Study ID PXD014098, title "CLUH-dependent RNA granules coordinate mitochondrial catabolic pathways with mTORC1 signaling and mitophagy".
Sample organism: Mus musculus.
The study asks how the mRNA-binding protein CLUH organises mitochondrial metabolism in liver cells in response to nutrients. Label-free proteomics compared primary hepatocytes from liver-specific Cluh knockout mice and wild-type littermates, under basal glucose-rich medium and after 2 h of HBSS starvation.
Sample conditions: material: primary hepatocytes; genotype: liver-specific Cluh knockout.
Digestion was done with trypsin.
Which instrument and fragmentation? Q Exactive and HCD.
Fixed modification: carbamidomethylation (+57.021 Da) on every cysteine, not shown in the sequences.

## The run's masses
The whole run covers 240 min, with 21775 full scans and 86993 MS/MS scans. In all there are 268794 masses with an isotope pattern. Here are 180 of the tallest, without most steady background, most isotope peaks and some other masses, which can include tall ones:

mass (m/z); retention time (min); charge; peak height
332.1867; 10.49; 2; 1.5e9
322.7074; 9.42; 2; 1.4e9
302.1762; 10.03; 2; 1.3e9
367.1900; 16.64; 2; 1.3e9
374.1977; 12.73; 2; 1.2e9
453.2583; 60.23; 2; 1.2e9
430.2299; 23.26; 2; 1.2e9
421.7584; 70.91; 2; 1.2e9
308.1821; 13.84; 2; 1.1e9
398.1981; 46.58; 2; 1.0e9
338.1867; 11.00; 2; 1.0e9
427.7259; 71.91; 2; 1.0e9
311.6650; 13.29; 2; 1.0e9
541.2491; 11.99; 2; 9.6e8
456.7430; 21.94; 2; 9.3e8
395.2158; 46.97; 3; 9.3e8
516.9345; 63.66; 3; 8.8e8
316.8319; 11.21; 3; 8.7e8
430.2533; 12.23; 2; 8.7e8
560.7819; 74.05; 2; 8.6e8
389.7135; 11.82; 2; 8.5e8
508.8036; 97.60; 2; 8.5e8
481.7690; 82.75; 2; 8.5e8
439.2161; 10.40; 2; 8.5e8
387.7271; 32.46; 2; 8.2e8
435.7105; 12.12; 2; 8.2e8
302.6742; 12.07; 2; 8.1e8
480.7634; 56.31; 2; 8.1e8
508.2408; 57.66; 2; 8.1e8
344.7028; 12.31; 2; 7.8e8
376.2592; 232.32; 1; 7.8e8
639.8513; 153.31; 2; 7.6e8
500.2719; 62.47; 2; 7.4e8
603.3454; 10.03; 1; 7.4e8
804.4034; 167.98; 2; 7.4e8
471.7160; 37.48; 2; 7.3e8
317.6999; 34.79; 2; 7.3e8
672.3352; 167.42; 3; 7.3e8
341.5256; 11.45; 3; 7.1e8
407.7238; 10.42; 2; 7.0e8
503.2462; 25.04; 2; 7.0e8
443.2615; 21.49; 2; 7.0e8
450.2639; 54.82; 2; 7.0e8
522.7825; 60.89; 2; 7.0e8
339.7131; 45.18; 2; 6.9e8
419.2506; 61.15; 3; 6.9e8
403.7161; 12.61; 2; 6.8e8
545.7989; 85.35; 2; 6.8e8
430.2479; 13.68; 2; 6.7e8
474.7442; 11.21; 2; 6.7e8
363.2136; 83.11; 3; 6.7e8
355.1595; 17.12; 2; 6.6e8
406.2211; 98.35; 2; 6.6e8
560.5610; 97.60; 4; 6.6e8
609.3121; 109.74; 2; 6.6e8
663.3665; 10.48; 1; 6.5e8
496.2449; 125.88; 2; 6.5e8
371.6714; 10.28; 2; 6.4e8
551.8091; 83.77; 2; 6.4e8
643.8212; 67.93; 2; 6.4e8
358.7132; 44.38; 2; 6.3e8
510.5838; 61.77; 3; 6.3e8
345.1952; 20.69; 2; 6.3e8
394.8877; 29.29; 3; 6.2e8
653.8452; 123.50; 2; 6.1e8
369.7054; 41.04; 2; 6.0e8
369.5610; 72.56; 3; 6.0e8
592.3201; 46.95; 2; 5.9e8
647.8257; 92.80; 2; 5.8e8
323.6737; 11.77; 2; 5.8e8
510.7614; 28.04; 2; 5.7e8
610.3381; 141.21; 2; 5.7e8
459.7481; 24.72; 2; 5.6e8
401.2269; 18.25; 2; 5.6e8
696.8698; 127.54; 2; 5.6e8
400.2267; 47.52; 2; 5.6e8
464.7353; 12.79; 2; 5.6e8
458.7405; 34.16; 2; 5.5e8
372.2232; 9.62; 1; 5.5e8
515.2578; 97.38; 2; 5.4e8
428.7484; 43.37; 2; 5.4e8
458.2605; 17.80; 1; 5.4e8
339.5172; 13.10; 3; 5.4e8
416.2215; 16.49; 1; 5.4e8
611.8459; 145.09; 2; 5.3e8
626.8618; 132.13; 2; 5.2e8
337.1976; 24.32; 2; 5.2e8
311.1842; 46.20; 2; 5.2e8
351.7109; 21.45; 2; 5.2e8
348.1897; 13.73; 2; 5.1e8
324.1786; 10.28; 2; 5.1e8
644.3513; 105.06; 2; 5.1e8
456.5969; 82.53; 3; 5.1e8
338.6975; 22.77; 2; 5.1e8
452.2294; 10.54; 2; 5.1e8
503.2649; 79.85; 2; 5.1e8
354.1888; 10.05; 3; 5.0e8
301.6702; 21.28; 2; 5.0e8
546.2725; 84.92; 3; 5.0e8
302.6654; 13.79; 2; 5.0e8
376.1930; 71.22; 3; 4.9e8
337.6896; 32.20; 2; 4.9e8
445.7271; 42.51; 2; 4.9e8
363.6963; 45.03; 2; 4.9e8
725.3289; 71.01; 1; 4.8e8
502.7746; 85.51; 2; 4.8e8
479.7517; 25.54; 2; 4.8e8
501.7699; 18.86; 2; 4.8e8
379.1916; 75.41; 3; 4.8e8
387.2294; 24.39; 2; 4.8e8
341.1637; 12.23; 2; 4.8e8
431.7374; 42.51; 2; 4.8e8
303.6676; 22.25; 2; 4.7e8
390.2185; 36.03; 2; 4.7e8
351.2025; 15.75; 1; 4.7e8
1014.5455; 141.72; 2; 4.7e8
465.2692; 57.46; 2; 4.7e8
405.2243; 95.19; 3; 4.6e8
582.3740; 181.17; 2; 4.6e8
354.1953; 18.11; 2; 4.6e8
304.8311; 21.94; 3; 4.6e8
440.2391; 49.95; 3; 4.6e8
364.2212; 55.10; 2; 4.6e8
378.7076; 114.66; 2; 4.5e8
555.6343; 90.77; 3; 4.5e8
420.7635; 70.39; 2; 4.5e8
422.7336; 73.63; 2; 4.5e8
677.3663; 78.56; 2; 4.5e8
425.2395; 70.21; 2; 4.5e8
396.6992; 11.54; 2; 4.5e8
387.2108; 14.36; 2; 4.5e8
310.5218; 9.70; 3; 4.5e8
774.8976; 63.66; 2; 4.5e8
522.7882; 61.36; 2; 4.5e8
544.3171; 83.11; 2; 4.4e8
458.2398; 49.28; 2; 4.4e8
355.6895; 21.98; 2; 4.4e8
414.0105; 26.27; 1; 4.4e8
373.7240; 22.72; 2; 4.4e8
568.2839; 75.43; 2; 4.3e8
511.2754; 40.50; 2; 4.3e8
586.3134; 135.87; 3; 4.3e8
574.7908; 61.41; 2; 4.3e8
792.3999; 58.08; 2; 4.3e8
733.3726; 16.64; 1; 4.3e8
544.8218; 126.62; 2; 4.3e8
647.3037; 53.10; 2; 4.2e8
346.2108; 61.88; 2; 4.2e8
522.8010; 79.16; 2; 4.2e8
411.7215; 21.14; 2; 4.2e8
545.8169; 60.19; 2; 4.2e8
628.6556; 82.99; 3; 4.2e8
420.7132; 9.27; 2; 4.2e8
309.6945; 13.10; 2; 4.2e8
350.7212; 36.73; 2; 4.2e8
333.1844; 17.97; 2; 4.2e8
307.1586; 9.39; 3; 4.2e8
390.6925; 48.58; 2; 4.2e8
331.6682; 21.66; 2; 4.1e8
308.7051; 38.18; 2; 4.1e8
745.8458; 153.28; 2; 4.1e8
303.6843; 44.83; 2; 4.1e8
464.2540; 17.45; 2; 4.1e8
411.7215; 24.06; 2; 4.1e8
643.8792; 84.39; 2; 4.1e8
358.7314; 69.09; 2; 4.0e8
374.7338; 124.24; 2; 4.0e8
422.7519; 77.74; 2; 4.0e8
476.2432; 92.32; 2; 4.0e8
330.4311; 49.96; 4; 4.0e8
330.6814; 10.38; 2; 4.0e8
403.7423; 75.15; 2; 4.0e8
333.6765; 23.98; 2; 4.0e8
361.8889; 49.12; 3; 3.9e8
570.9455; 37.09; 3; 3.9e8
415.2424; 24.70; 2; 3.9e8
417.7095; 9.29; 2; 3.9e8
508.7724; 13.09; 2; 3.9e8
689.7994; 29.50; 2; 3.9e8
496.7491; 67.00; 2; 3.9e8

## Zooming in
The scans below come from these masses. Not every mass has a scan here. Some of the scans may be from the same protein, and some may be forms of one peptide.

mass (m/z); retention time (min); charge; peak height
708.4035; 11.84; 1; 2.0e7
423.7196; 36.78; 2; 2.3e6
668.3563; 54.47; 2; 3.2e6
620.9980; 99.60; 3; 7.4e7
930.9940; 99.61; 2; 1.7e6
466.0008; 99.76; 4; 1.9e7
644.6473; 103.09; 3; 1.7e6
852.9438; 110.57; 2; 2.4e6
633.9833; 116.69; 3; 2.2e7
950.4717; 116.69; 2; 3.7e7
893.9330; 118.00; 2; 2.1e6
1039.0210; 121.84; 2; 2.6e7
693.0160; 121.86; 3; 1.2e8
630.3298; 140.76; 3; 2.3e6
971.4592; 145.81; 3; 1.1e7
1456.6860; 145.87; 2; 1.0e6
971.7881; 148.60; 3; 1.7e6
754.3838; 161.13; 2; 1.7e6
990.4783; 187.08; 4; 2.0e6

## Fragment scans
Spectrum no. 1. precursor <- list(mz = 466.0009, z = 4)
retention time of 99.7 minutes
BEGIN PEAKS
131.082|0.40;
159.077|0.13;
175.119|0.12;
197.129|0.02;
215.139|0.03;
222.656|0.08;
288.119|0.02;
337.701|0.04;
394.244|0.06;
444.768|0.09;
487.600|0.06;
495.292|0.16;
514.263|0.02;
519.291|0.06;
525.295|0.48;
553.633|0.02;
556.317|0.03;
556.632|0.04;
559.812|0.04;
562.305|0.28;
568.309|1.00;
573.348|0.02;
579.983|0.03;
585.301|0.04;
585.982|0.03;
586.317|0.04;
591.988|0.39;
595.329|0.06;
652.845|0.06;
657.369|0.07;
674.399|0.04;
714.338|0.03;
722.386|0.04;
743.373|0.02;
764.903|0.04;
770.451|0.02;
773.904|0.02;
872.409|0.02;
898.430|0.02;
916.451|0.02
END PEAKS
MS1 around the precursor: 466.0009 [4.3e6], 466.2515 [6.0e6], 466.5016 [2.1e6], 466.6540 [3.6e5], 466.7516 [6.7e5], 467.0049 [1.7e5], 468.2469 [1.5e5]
Assignment: SAEIRDAETTLTELRR
ID confidence: very strong
Runners-up: none found
Protein: Keratin, type I cytoskeletal 18 (Krt18, P05784) (or a close relative)
Fragment ions:
ion	m/z
y14 3+	568.309
y13 3+	525.295
a2	131.082
y15 3+	591.988
y8 2+	495.292
b2	159.077
y1	175.119
y7 2+	444.768
y3 2+	222.656
y5-NH3	657.369
y12 3+	487.600
y6 2+	394.244
y10 2+	595.329
y11 2+	652.845
y5	674.399
y9 2+	559.812
b11-H2O 2+	585.301
y12-NH3 2+	722.386
y5 2+	337.701
y4-NH3	556.317
TL internal	215.139
b8	872.409
y6-NH3	770.451
b7	743.373
TL-H2O internal	197.129
EIRD internal	514.263
b3	288.119
y4	573.348

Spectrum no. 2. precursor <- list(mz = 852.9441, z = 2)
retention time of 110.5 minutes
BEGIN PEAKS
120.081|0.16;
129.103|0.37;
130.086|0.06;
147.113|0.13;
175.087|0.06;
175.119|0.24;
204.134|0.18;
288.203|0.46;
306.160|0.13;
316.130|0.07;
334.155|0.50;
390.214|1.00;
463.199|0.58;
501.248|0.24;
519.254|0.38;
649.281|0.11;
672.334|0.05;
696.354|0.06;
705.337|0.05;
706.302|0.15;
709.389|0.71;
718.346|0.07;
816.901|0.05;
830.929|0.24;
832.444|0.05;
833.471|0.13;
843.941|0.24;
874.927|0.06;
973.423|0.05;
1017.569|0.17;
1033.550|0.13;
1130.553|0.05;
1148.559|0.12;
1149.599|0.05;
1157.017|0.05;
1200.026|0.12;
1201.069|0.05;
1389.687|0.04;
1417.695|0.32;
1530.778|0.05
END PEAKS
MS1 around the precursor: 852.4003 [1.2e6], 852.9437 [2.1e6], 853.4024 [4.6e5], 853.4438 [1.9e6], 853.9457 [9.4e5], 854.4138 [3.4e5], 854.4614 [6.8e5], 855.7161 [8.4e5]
Assignment: SAEIRDAETTLTELR
ID confidence: strong
Runners-up: none found
Protein: Keratin, type I cytoskeletal 18 (Krt18, P05784) (or a close relative)
Fragment ions:
ion	m/z
y12 2+	709.389
y2	288.203
b13	1417.695
y1	175.119
precursor-H2O 2+	843.941
y9	1033.550
y7	833.471
y10	1148.559
b14	1530.778
y10-H2O	1130.553
b6	672.334
a13	1389.687

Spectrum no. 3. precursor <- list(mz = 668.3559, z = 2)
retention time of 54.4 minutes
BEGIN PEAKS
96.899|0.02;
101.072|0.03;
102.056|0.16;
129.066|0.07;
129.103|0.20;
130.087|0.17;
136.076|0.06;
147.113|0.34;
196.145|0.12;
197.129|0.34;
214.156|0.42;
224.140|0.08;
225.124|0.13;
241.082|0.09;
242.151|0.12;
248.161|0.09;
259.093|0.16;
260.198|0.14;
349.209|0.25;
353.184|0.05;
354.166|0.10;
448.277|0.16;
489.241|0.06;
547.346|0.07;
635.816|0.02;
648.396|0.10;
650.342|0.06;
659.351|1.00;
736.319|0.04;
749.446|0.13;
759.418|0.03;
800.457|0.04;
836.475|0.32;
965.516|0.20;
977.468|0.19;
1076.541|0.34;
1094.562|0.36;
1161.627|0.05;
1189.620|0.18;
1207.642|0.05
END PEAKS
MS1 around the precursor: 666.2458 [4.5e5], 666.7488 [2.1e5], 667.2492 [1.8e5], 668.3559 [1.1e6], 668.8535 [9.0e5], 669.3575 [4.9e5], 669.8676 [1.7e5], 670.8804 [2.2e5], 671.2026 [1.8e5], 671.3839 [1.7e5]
Assignment: QIEESTTVVTTK
ID confidence: very strong
Runners-up: none found
Protein: Keratin, type I cytoskeletal 18 (Krt18, P05784) (or a close relative)
Fragment ions:
ion	m/z
precursor-H2O 2+	659.351
a2	214.156
y10	1094.562
y1	147.113
y10-H2O	1076.541
y8	836.475
y3	349.209
y1-H2O	129.103
y9	965.516
y1-NH3	130.087
y4	448.277
Imm-E	102.056
EE internal	259.093
y7	749.446
b2-NH3	225.124
b2	242.151
b3-NH3	354.166
y6	648.396
y2	248.161
EE-H2O internal	241.082
b2-H2O	224.140
y5	547.346
b3-H2O	353.184
y11	1207.642
a1	101.072

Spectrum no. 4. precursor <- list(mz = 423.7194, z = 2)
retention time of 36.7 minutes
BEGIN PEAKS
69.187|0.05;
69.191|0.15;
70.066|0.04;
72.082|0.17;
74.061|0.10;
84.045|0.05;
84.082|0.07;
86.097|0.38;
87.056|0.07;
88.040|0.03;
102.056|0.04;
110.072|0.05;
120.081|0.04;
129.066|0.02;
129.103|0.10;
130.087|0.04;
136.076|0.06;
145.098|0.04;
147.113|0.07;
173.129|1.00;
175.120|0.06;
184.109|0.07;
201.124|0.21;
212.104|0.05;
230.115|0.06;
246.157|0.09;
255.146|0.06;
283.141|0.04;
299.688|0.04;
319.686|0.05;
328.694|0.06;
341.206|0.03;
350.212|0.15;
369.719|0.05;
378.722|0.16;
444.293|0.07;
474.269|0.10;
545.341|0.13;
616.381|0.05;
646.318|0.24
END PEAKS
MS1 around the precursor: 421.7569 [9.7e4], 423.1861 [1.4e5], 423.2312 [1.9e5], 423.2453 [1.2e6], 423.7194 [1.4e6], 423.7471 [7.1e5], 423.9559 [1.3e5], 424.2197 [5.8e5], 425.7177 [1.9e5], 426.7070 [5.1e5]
Assignment: SLGDVEAR
ID confidence: strong
Runners-up: none found
Protein: Keratin, type I cytoskeletal 18 (Krt18, P05784) (or a close relative)
Fragment ions:
ion	m/z
a2	173.129
Imm-L/I	86.097
y6	646.318
b2	201.124
Imm-V	72.082
y4	474.269
y2	246.157
y1	175.120
Imm-E-H2O	84.045
Imm-E	102.056
Imm-D	88.040

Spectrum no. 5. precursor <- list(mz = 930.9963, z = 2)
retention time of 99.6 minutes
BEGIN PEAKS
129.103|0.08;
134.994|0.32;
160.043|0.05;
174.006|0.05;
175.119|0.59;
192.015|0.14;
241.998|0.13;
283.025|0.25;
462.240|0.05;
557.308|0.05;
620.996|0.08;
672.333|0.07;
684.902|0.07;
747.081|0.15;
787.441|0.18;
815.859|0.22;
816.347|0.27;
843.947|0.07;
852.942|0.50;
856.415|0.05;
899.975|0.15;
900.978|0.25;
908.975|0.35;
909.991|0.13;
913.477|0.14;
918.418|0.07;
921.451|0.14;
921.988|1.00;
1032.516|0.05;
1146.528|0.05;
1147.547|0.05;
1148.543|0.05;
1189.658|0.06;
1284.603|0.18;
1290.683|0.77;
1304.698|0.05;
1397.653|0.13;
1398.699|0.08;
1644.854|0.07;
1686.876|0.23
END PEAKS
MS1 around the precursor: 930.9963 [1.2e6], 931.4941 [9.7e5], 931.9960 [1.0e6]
Compared with scan 2, the neutral mass is about 156.10 Da heavier. The peaks in common include scan 2's b6 and y1. Shifted by that mass, divided by the ion's charge: scan 2's b14 to 1686.876 (b15 here), y9 to 1189.658 (y10 here), y12 2+ to 787.441 (y13 2+ here).
Assignment: SAEIRDAETTLTELRR
ID confidence: strong
Runners-up: none found
Protein: Keratin, type I cytoskeletal 18 (Krt18, P05784) (or a close relative)
Fragment ions:
ion	m/z
precursor-H2O 2+	921.988
y1	175.119
b15	1686.876
y13 2+	787.441
b6	672.333
b15 2+	843.947
y10	1189.658
y11	1304.698
b5	557.308

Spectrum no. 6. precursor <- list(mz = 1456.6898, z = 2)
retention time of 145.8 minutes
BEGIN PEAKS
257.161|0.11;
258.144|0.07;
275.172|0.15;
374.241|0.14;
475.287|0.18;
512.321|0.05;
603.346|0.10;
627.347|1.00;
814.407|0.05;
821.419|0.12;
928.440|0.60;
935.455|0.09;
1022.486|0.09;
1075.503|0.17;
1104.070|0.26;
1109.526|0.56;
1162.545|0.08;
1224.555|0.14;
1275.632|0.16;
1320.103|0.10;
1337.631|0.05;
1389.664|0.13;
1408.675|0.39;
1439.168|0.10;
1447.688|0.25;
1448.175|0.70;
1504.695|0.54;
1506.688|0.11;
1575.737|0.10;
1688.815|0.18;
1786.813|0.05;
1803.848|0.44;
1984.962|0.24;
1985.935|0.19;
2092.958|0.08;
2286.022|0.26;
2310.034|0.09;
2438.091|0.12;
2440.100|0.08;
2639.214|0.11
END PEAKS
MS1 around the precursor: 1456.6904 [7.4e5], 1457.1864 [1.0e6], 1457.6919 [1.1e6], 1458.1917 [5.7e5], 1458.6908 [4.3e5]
Assignment: RLLEDGEDFSLNDALDSSNSMQTVQK
ID confidence: very strong
Runners-up: none found
Protein: Keratin, type I cytoskeletal 18 (Krt18, P05784) (or a close relative)
Fragment ions:
ion	m/z
b5	627.347
precursor-NH3 2+	1448.175
b8	928.440
y10	1109.526
b13	1504.695
b16	1803.848
y13	1408.675
y21	2286.022
precursor-H2O 2+	1447.688
b15	1688.815
y4	475.287
b9	1075.503
b11	1275.632
y2	275.172
y3	374.241
y11	1224.555
b12	1389.664
y7	821.419
b22	2438.091
y14-NH3	1506.688
y2-H2O	257.161
b14	1575.737
y5	603.346
y9	1022.486
b21	2310.034
y8	935.455
b10	1162.545
y2-NH3	258.144
y12	1337.631
b4	512.321
b16-NH3	1786.813

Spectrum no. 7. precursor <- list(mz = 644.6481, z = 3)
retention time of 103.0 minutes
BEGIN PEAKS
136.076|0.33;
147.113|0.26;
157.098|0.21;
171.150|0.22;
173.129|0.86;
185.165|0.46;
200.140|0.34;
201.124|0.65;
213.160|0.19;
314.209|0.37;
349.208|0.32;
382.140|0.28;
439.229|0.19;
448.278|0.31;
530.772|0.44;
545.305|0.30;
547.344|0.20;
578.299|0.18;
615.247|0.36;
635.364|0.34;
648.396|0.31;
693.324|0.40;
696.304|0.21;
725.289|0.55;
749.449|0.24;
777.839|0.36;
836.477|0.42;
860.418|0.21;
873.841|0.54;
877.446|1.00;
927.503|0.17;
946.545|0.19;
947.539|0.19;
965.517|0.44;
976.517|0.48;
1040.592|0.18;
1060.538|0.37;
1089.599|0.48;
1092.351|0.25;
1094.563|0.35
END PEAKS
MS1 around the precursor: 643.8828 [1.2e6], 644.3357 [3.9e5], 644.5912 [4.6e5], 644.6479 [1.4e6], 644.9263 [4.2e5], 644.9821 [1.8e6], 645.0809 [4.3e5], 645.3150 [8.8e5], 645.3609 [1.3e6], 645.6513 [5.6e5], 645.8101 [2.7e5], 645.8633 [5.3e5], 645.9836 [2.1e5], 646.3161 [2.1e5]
Relative to scan 3, this peptide measures about 596.23 Da heavier. Recurring here: scan 3's y3, y4, y5, y6, y7, y8, y9 and y10.
Assignment: YW[Dioxidation]SQQIEESTTVVTTK
ID confidence: strong
Runners-up: none found
Protein: Keratin, type I cytoskeletal 18 (Krt18, P05784) (or a close relative)
Fragment ions:
ion	m/z
b5	725.289
y9	965.517
y8	836.477
y10	1094.563
Imm-Y	136.076
y3	349.208
y4	448.278
y6	648.396
b2	382.140
y1	147.113
y7	749.449
y5	547.344

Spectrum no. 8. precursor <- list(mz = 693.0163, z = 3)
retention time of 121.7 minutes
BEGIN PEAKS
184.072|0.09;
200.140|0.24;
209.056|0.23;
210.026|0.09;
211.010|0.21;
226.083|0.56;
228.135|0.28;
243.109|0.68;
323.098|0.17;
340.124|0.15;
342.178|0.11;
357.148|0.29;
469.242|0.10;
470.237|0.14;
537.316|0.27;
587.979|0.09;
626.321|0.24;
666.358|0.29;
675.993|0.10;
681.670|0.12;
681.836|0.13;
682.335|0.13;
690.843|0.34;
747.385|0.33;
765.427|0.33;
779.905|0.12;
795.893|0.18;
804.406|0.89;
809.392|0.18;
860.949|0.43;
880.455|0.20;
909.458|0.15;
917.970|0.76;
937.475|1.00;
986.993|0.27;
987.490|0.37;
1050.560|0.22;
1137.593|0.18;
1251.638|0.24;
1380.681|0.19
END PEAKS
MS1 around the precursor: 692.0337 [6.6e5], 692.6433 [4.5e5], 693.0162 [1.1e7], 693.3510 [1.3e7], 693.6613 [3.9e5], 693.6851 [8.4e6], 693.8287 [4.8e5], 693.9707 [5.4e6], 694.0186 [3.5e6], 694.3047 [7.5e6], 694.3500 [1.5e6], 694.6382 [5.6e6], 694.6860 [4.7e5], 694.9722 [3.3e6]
Assignment: NQNINLENSLGDVEARYK
ID confidence: very strong
Runners-up: none found
Protein: Keratin, type I cytoskeletal 18 (Krt18, P05784) (or a close relative)
Fragment ions:
ion	m/z
y8	937.475
y14 2+	804.406
y16 2+	917.970
b2	243.109
b2-NH3	226.083
y15 2+	860.949
y12 2+	690.843
y13 2+	747.385
y6	765.427
y5	666.358
b3	357.148
NI internal	228.135
y4	537.316
y11 2+	626.321
NI-CO internal	200.140
y11	1251.638
y9	1050.560
y7	880.455
y12	1380.681
y10	1137.593
y14-NH3 2+	795.893
b3-NH3	340.124
y16-NH3 2+	909.458
b4	470.237
y12-NH3 2+	682.335
y12-H2O 2+	681.836
NIN internal	342.178
y8 2+	469.242

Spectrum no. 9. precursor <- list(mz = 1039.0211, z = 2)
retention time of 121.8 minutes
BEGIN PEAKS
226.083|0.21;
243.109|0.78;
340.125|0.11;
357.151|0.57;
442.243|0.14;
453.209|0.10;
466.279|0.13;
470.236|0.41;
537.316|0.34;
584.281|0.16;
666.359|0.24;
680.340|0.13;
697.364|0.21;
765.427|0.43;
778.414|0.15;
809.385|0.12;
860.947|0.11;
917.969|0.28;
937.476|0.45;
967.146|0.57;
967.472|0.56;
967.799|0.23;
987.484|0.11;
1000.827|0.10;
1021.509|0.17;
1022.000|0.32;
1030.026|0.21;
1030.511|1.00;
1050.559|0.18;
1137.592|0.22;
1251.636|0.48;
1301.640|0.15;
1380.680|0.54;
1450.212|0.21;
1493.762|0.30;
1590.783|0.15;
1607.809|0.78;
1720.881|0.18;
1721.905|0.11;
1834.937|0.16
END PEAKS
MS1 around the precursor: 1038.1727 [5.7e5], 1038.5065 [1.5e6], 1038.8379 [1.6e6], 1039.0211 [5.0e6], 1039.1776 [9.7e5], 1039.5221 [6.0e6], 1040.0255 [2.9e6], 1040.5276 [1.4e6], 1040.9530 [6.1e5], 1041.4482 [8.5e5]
The same neutral mass as scan 8, at another charge and at about the same time. The peaks in common include scan 8's y6, y8, y9, y10, y11, y12, y15 2+ and y16 2+.
Assignment: NQNINLENSLGDVEARYK
ID confidence: very strong
Runners-up: none found
Protein: Keratin, type I cytoskeletal 18 (Krt18, P05784) (or a close relative)
Fragment ions:
ion	m/z
precursor-NH3 2+	1030.511
b2	243.109
y14	1607.809
b3	357.151
y12	1380.680
y11	1251.636
y8	937.476
y6	765.427
b4	470.236
y4	537.316
y13	1493.762
y16 2+	917.969
y5	666.359
y10	1137.592
precursor-H2O 2+	1030.026
b6	697.364
b2-NH3	226.083
y15	1720.881
y9	1050.559
y16	1834.937
b5	584.281
y14-NH3	1590.783
a4	442.243
b6-NH3	680.340
y3	466.279
b7-NH3	809.385
b3-NH3	340.125
y15 2+	860.947
b4-NH3	453.209

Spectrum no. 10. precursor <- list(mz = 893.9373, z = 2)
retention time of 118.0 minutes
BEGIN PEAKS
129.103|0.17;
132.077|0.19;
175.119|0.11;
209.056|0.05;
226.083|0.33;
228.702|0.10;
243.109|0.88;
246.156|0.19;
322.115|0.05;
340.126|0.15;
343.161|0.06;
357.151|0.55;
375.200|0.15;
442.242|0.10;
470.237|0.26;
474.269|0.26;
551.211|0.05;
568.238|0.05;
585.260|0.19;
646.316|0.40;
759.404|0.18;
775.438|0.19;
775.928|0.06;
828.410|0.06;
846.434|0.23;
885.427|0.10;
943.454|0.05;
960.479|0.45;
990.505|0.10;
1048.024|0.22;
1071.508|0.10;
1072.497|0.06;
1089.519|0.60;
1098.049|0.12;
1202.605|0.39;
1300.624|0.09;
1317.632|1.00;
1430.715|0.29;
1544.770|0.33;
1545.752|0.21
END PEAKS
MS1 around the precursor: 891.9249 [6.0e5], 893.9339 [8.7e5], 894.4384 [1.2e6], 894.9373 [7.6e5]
Against scan 8, this peptide measures about 290.17 Da lighter. Shared peaks include that scan's b2, b3 and b4.
Assignment: NQNIN[Deamidated]LENSLGDVEAR
ID confidence: very strong
Runners-up: none found
Protein: Keratin, type I cytoskeletal 18 (Krt18, P05784) (or a close relative)
Fragment ions:
ion	m/z
y12	1317.632
b2	243.109
y10	1089.519
b3	357.151
y9	960.479
y6	646.316
y11	1202.605
y14	1544.770
b2-NH3	226.083
y13	1430.715
y4	474.269
b4	470.237
y8	846.434
b5	585.260
y2	246.156
y7	759.404
b3-NH3	340.126
y3	375.200
y1	175.119
y10-H2O	1071.508
a4	442.242
precursor-NH3 2+	885.427
NIN[Deamidated] internal	343.161
y10-NH3	1072.497
b5-NH3	568.238
y9-NH3	943.454

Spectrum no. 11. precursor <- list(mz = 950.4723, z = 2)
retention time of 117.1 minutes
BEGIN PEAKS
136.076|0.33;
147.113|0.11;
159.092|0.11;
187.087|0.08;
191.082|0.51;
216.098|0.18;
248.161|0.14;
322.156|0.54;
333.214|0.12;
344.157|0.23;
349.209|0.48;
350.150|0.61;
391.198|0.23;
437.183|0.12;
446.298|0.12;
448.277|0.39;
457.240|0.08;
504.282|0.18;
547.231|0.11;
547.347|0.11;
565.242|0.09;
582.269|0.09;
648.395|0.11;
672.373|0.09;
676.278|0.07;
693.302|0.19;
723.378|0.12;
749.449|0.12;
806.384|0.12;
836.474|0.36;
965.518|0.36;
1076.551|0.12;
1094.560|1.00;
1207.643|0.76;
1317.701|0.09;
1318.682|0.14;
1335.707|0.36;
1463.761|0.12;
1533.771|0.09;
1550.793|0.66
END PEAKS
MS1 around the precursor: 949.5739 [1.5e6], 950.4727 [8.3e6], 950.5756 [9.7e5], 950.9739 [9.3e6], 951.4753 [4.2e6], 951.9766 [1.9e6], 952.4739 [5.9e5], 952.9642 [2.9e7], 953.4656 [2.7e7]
Relative to scan 7, this peptide measures about 31.99 Da lighter. Recurring here: that scan's y3, y4, y5, y6, y7, y8, y9 and y10. Shifted by that mass: scan 7's b2 to 350.150, b5 to 693.302.
Assignment: YWSQQIEESTTVVTTK
ID confidence: very strong
Runners-up: none found
Protein: Keratin, type I cytoskeletal 18 (Krt18, P05784) (or a close relative)
Fragment ions:
ion	m/z
y10	1094.560
y11	1207.643
y14	1550.793
b2	350.150
a2	322.156
y3	349.209
y4	448.277
y9	965.518
y12	1335.707
y8	836.474
Imm-Y	136.076
SQQ internal	344.157
b5	693.302
SQ internal	216.098
y2	248.161
y12-NH3	1318.682
y7	749.449
b3	437.183
y10-H2O	1076.551
y13-H2O 2+	723.378
b6	806.384
y13	1463.761
y6	648.395
y1	147.113
Imm-W	159.092
b4-H2O	547.231
y5	547.347
y12-H2O	1317.701
b4	565.242
y14-NH3	1533.771
SQQI internal	457.240
b5-NH3	676.278

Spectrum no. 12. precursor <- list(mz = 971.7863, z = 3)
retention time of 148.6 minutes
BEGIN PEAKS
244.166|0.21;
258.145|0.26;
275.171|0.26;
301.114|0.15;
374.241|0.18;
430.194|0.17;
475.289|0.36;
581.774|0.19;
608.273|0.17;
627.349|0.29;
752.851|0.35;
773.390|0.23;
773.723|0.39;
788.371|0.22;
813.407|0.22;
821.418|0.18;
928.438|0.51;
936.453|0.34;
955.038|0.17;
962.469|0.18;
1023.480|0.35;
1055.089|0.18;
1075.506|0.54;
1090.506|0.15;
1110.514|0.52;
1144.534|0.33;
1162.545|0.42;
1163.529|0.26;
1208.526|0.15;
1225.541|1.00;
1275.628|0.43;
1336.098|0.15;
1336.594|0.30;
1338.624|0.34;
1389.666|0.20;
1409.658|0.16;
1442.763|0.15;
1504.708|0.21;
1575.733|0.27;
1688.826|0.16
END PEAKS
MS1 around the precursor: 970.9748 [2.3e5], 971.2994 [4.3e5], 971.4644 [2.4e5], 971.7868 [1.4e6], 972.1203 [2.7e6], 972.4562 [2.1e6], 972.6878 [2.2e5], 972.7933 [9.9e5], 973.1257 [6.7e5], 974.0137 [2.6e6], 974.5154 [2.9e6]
Compared with scan 6, the neutral mass is about 0.97 Da heavier. Recurring here: that scan's b12, b13, b14, b15, y2, y3, y4 and y7. Shifted by that mass: scan 6's y9 to 1023.480, y10 to 1110.514, y11 to 1225.541, y12 to 1338.624, y13 to 1409.658.
Assignment: RLLEDGEDFSLNDALDSSN[Deamidated]SMQTVQK
ID confidence: strong
Runners-up: none found
Protein: Keratin, type I cytoskeletal 18 (Krt18, P05784) (or a close relative)
Fragment ions:
ion	m/z
y11	1225.541
b9	1075.506
y10	1110.514
b8	928.438
b11	1275.628
b10	1162.545
y4	475.289
y9	1023.480
b13 2+	752.851
y12	1338.624
y8	936.453
b10-H2O	1144.534
b5	627.349
b14	1575.733
y2	275.171
y2-NH3	258.145
b14 2+	788.371
b7	813.407
b13	1504.708
b12	1389.666
b10 2+	581.774
y3	374.241
y7	821.418
SLND internal	430.194
b15	1688.826
y13	1409.658
y11-NH3	1208.526
NDA internal	301.114

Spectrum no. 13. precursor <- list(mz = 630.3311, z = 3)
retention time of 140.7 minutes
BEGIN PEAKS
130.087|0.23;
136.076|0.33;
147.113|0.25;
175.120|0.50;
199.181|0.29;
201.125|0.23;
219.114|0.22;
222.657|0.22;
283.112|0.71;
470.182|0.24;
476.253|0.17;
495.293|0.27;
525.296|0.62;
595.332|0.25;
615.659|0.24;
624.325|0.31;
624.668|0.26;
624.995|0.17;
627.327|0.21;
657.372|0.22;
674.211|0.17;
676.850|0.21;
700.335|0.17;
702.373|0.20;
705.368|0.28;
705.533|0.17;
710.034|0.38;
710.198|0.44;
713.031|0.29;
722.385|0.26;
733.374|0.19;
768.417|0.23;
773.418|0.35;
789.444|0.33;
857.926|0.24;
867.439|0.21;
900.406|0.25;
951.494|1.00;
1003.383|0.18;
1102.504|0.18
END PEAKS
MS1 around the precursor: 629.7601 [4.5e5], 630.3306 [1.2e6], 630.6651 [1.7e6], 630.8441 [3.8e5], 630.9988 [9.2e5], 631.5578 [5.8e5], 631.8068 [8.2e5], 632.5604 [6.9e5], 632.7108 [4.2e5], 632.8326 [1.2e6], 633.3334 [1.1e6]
Assignment: S[Formyl]AEIRDAETTLTELRR
ID confidence: very weak
Runners-up: [Formyl]-SAEIRDAETTLTELRR (very weak)
Protein: Keratin, type I cytoskeletal 18 (Krt18, P05784) (or a close relative), if the peptide is right
Fragment ions for the leading candidate:
ion	m/z
y13 3+	525.296
y1	175.120
precursor-H2O 3+	624.325
y8 2+	495.293
y12-NH3 2+	722.385
y10 2+	595.332
b8	900.406
y5-NH3	657.372
y3 2+	222.657
b10	1102.504

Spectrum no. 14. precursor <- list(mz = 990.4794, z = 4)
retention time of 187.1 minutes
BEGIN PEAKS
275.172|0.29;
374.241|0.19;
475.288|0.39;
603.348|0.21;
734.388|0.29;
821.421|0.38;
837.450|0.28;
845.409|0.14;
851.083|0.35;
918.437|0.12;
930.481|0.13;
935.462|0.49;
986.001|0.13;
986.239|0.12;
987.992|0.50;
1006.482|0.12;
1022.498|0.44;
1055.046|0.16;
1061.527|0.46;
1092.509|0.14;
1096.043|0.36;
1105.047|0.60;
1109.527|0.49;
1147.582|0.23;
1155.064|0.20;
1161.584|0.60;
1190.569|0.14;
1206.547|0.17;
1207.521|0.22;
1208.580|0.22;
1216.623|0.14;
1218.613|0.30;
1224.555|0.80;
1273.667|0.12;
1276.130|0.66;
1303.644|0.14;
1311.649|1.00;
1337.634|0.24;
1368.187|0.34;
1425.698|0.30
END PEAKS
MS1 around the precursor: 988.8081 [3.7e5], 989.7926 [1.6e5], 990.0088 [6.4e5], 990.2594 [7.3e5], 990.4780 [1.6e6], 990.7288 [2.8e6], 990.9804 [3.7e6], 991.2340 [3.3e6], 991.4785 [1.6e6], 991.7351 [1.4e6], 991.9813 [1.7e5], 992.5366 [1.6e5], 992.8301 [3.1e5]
Against scan 6, the neutral mass is about 1046.52 Da heavier. The peaks in common include that scan's y4, y5, y7, y8, y9, y10, y11 and y12.
Assignment: LEAEIATYRRLLEDGEDFSLNDALDSSNSMQTVQK
ID confidence: very strong
Runners-up: none found
Protein: Keratin, type I cytoskeletal 18 (Krt18, P05784) (or a close relative)
Fragment ions:
ion	m/z
b23 2+	1311.649
y11	1224.555
b22 2+	1276.130
b20 2+	1161.584
b19 2+	1105.047
b17 2+	987.992
y10	1109.527
y8	935.462
b18 2+	1061.527
y9	1022.498
y4	475.288
y7	821.421
b19-H2O 2+	1096.043
b22 3+	851.083
b24 2+	1368.187
b21 2+	1218.613
b25 2+	1425.698
y2	275.172
y6	734.388
b14 2+	837.450
y12	1337.634
y11-NH3	1207.521
y5	603.348
y3	374.241
y11-H2O	1206.547
y10-NH3	1092.509
b16 2+	930.481
y8-NH3	918.437

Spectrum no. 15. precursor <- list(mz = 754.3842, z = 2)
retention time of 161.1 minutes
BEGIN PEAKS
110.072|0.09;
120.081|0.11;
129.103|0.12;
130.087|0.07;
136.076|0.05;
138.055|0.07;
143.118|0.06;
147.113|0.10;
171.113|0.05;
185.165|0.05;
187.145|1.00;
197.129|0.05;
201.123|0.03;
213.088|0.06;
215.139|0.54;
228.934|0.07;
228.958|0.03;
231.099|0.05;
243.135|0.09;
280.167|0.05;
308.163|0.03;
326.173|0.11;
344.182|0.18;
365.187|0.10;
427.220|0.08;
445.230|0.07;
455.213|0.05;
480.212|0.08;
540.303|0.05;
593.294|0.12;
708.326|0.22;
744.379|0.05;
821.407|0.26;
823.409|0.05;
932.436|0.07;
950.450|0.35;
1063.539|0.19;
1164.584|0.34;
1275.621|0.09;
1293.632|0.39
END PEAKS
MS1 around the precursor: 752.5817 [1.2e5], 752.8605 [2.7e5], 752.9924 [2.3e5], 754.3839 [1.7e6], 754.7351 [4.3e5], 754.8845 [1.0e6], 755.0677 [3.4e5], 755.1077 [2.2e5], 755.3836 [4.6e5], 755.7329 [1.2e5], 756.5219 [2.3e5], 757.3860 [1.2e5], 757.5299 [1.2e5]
Assignment: TLQ[Deamidated]TLEIDLDSMK
ID confidence: very strong
Runners-up: none found
Protein: Keratin, type I cytoskeletal 18 (Krt18, P05784) (or a close relative)
Fragment ions:
ion	m/z
a2	187.145
b2	215.139
y11	1293.632
y8	950.450
y10	1164.584
y7	821.407
y6	708.326
y9	1063.539
b3	344.182
y1-H2O	129.103
y5	593.294
b3-H2O	326.173
y3	365.187
y1	147.113
y11-H2O	1275.621
LQ[Deamidated] internal	243.135
y4	480.212
b4-H2O	427.220
b4	445.230
y1-NH3	130.087
y8-H2O	932.436
Q[Deamidated]T-H2O internal	213.088
Q[Deamidated]T internal	231.099
b2-H2O	197.129
b5-H2O	540.303

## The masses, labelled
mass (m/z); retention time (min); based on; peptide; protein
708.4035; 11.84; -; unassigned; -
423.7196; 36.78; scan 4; SLGDVEAR; Krt18 (or a close relative)
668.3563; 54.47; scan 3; QIEESTTVVTTK; Krt18 (or a close relative)
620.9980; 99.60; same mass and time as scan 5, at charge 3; SAEIRDAETTLTELRR; Krt18 (or a close relative)
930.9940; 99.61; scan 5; SAEIRDAETTLTELRR; Krt18 (or a close relative)
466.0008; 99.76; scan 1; SAEIRDAETTLTELRR; Krt18 (or a close relative)
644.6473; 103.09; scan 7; YW[Dioxidation]SQQIEESTTVVTTK; Krt18 (or a close relative)
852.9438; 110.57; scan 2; SAEIRDAETTLTELR; Krt18 (or a close relative)
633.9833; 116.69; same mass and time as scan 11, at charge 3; YWSQQIEESTTVVTTK; Krt18 (or a close relative)
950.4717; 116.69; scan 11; YWSQQIEESTTVVTTK; Krt18 (or a close relative)
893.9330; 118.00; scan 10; NQNIN[Deamidated]LENSLGDVEAR; Krt18 (or a close relative)
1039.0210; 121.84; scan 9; NQNINLENSLGDVEARYK; Krt18 (or a close relative)
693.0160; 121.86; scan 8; NQNINLENSLGDVEARYK; Krt18 (or a close relative)
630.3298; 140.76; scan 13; S[Formyl]AEIRDAETTLTELRR (only a guess); Krt18 (or a close relative), if the peptide is right
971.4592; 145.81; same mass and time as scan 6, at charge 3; RLLEDGEDFSLNDALDSSNSMQTVQK; Krt18 (or a close relative)
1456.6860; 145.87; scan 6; RLLEDGEDFSLNDALDSSNSMQTVQK; Krt18 (or a close relative)
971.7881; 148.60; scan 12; RLLEDGEDFSLNDALDSSN[Deamidated]SMQTVQK; Krt18 (or a close relative)
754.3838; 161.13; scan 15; TLQ[Deamidated]TLEIDLDSMK; Krt18 (or a close relative)
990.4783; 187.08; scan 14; LEAEIATYRRLLEDGEDFSLNDALDSSNSMQTVQK; Krt18 (or a close relative)

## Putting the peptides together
- Scans 1, 2, 3, 4, 5, 6, 7, 8, 9, 10, 11, 12, 14 and 15: 10 peptides of Keratin, type I cytoskeletal 18 (Krt18, P05784). These scans cover residues 263-325 and 366-400 of its 423 residues. Scan 13 may belong here too.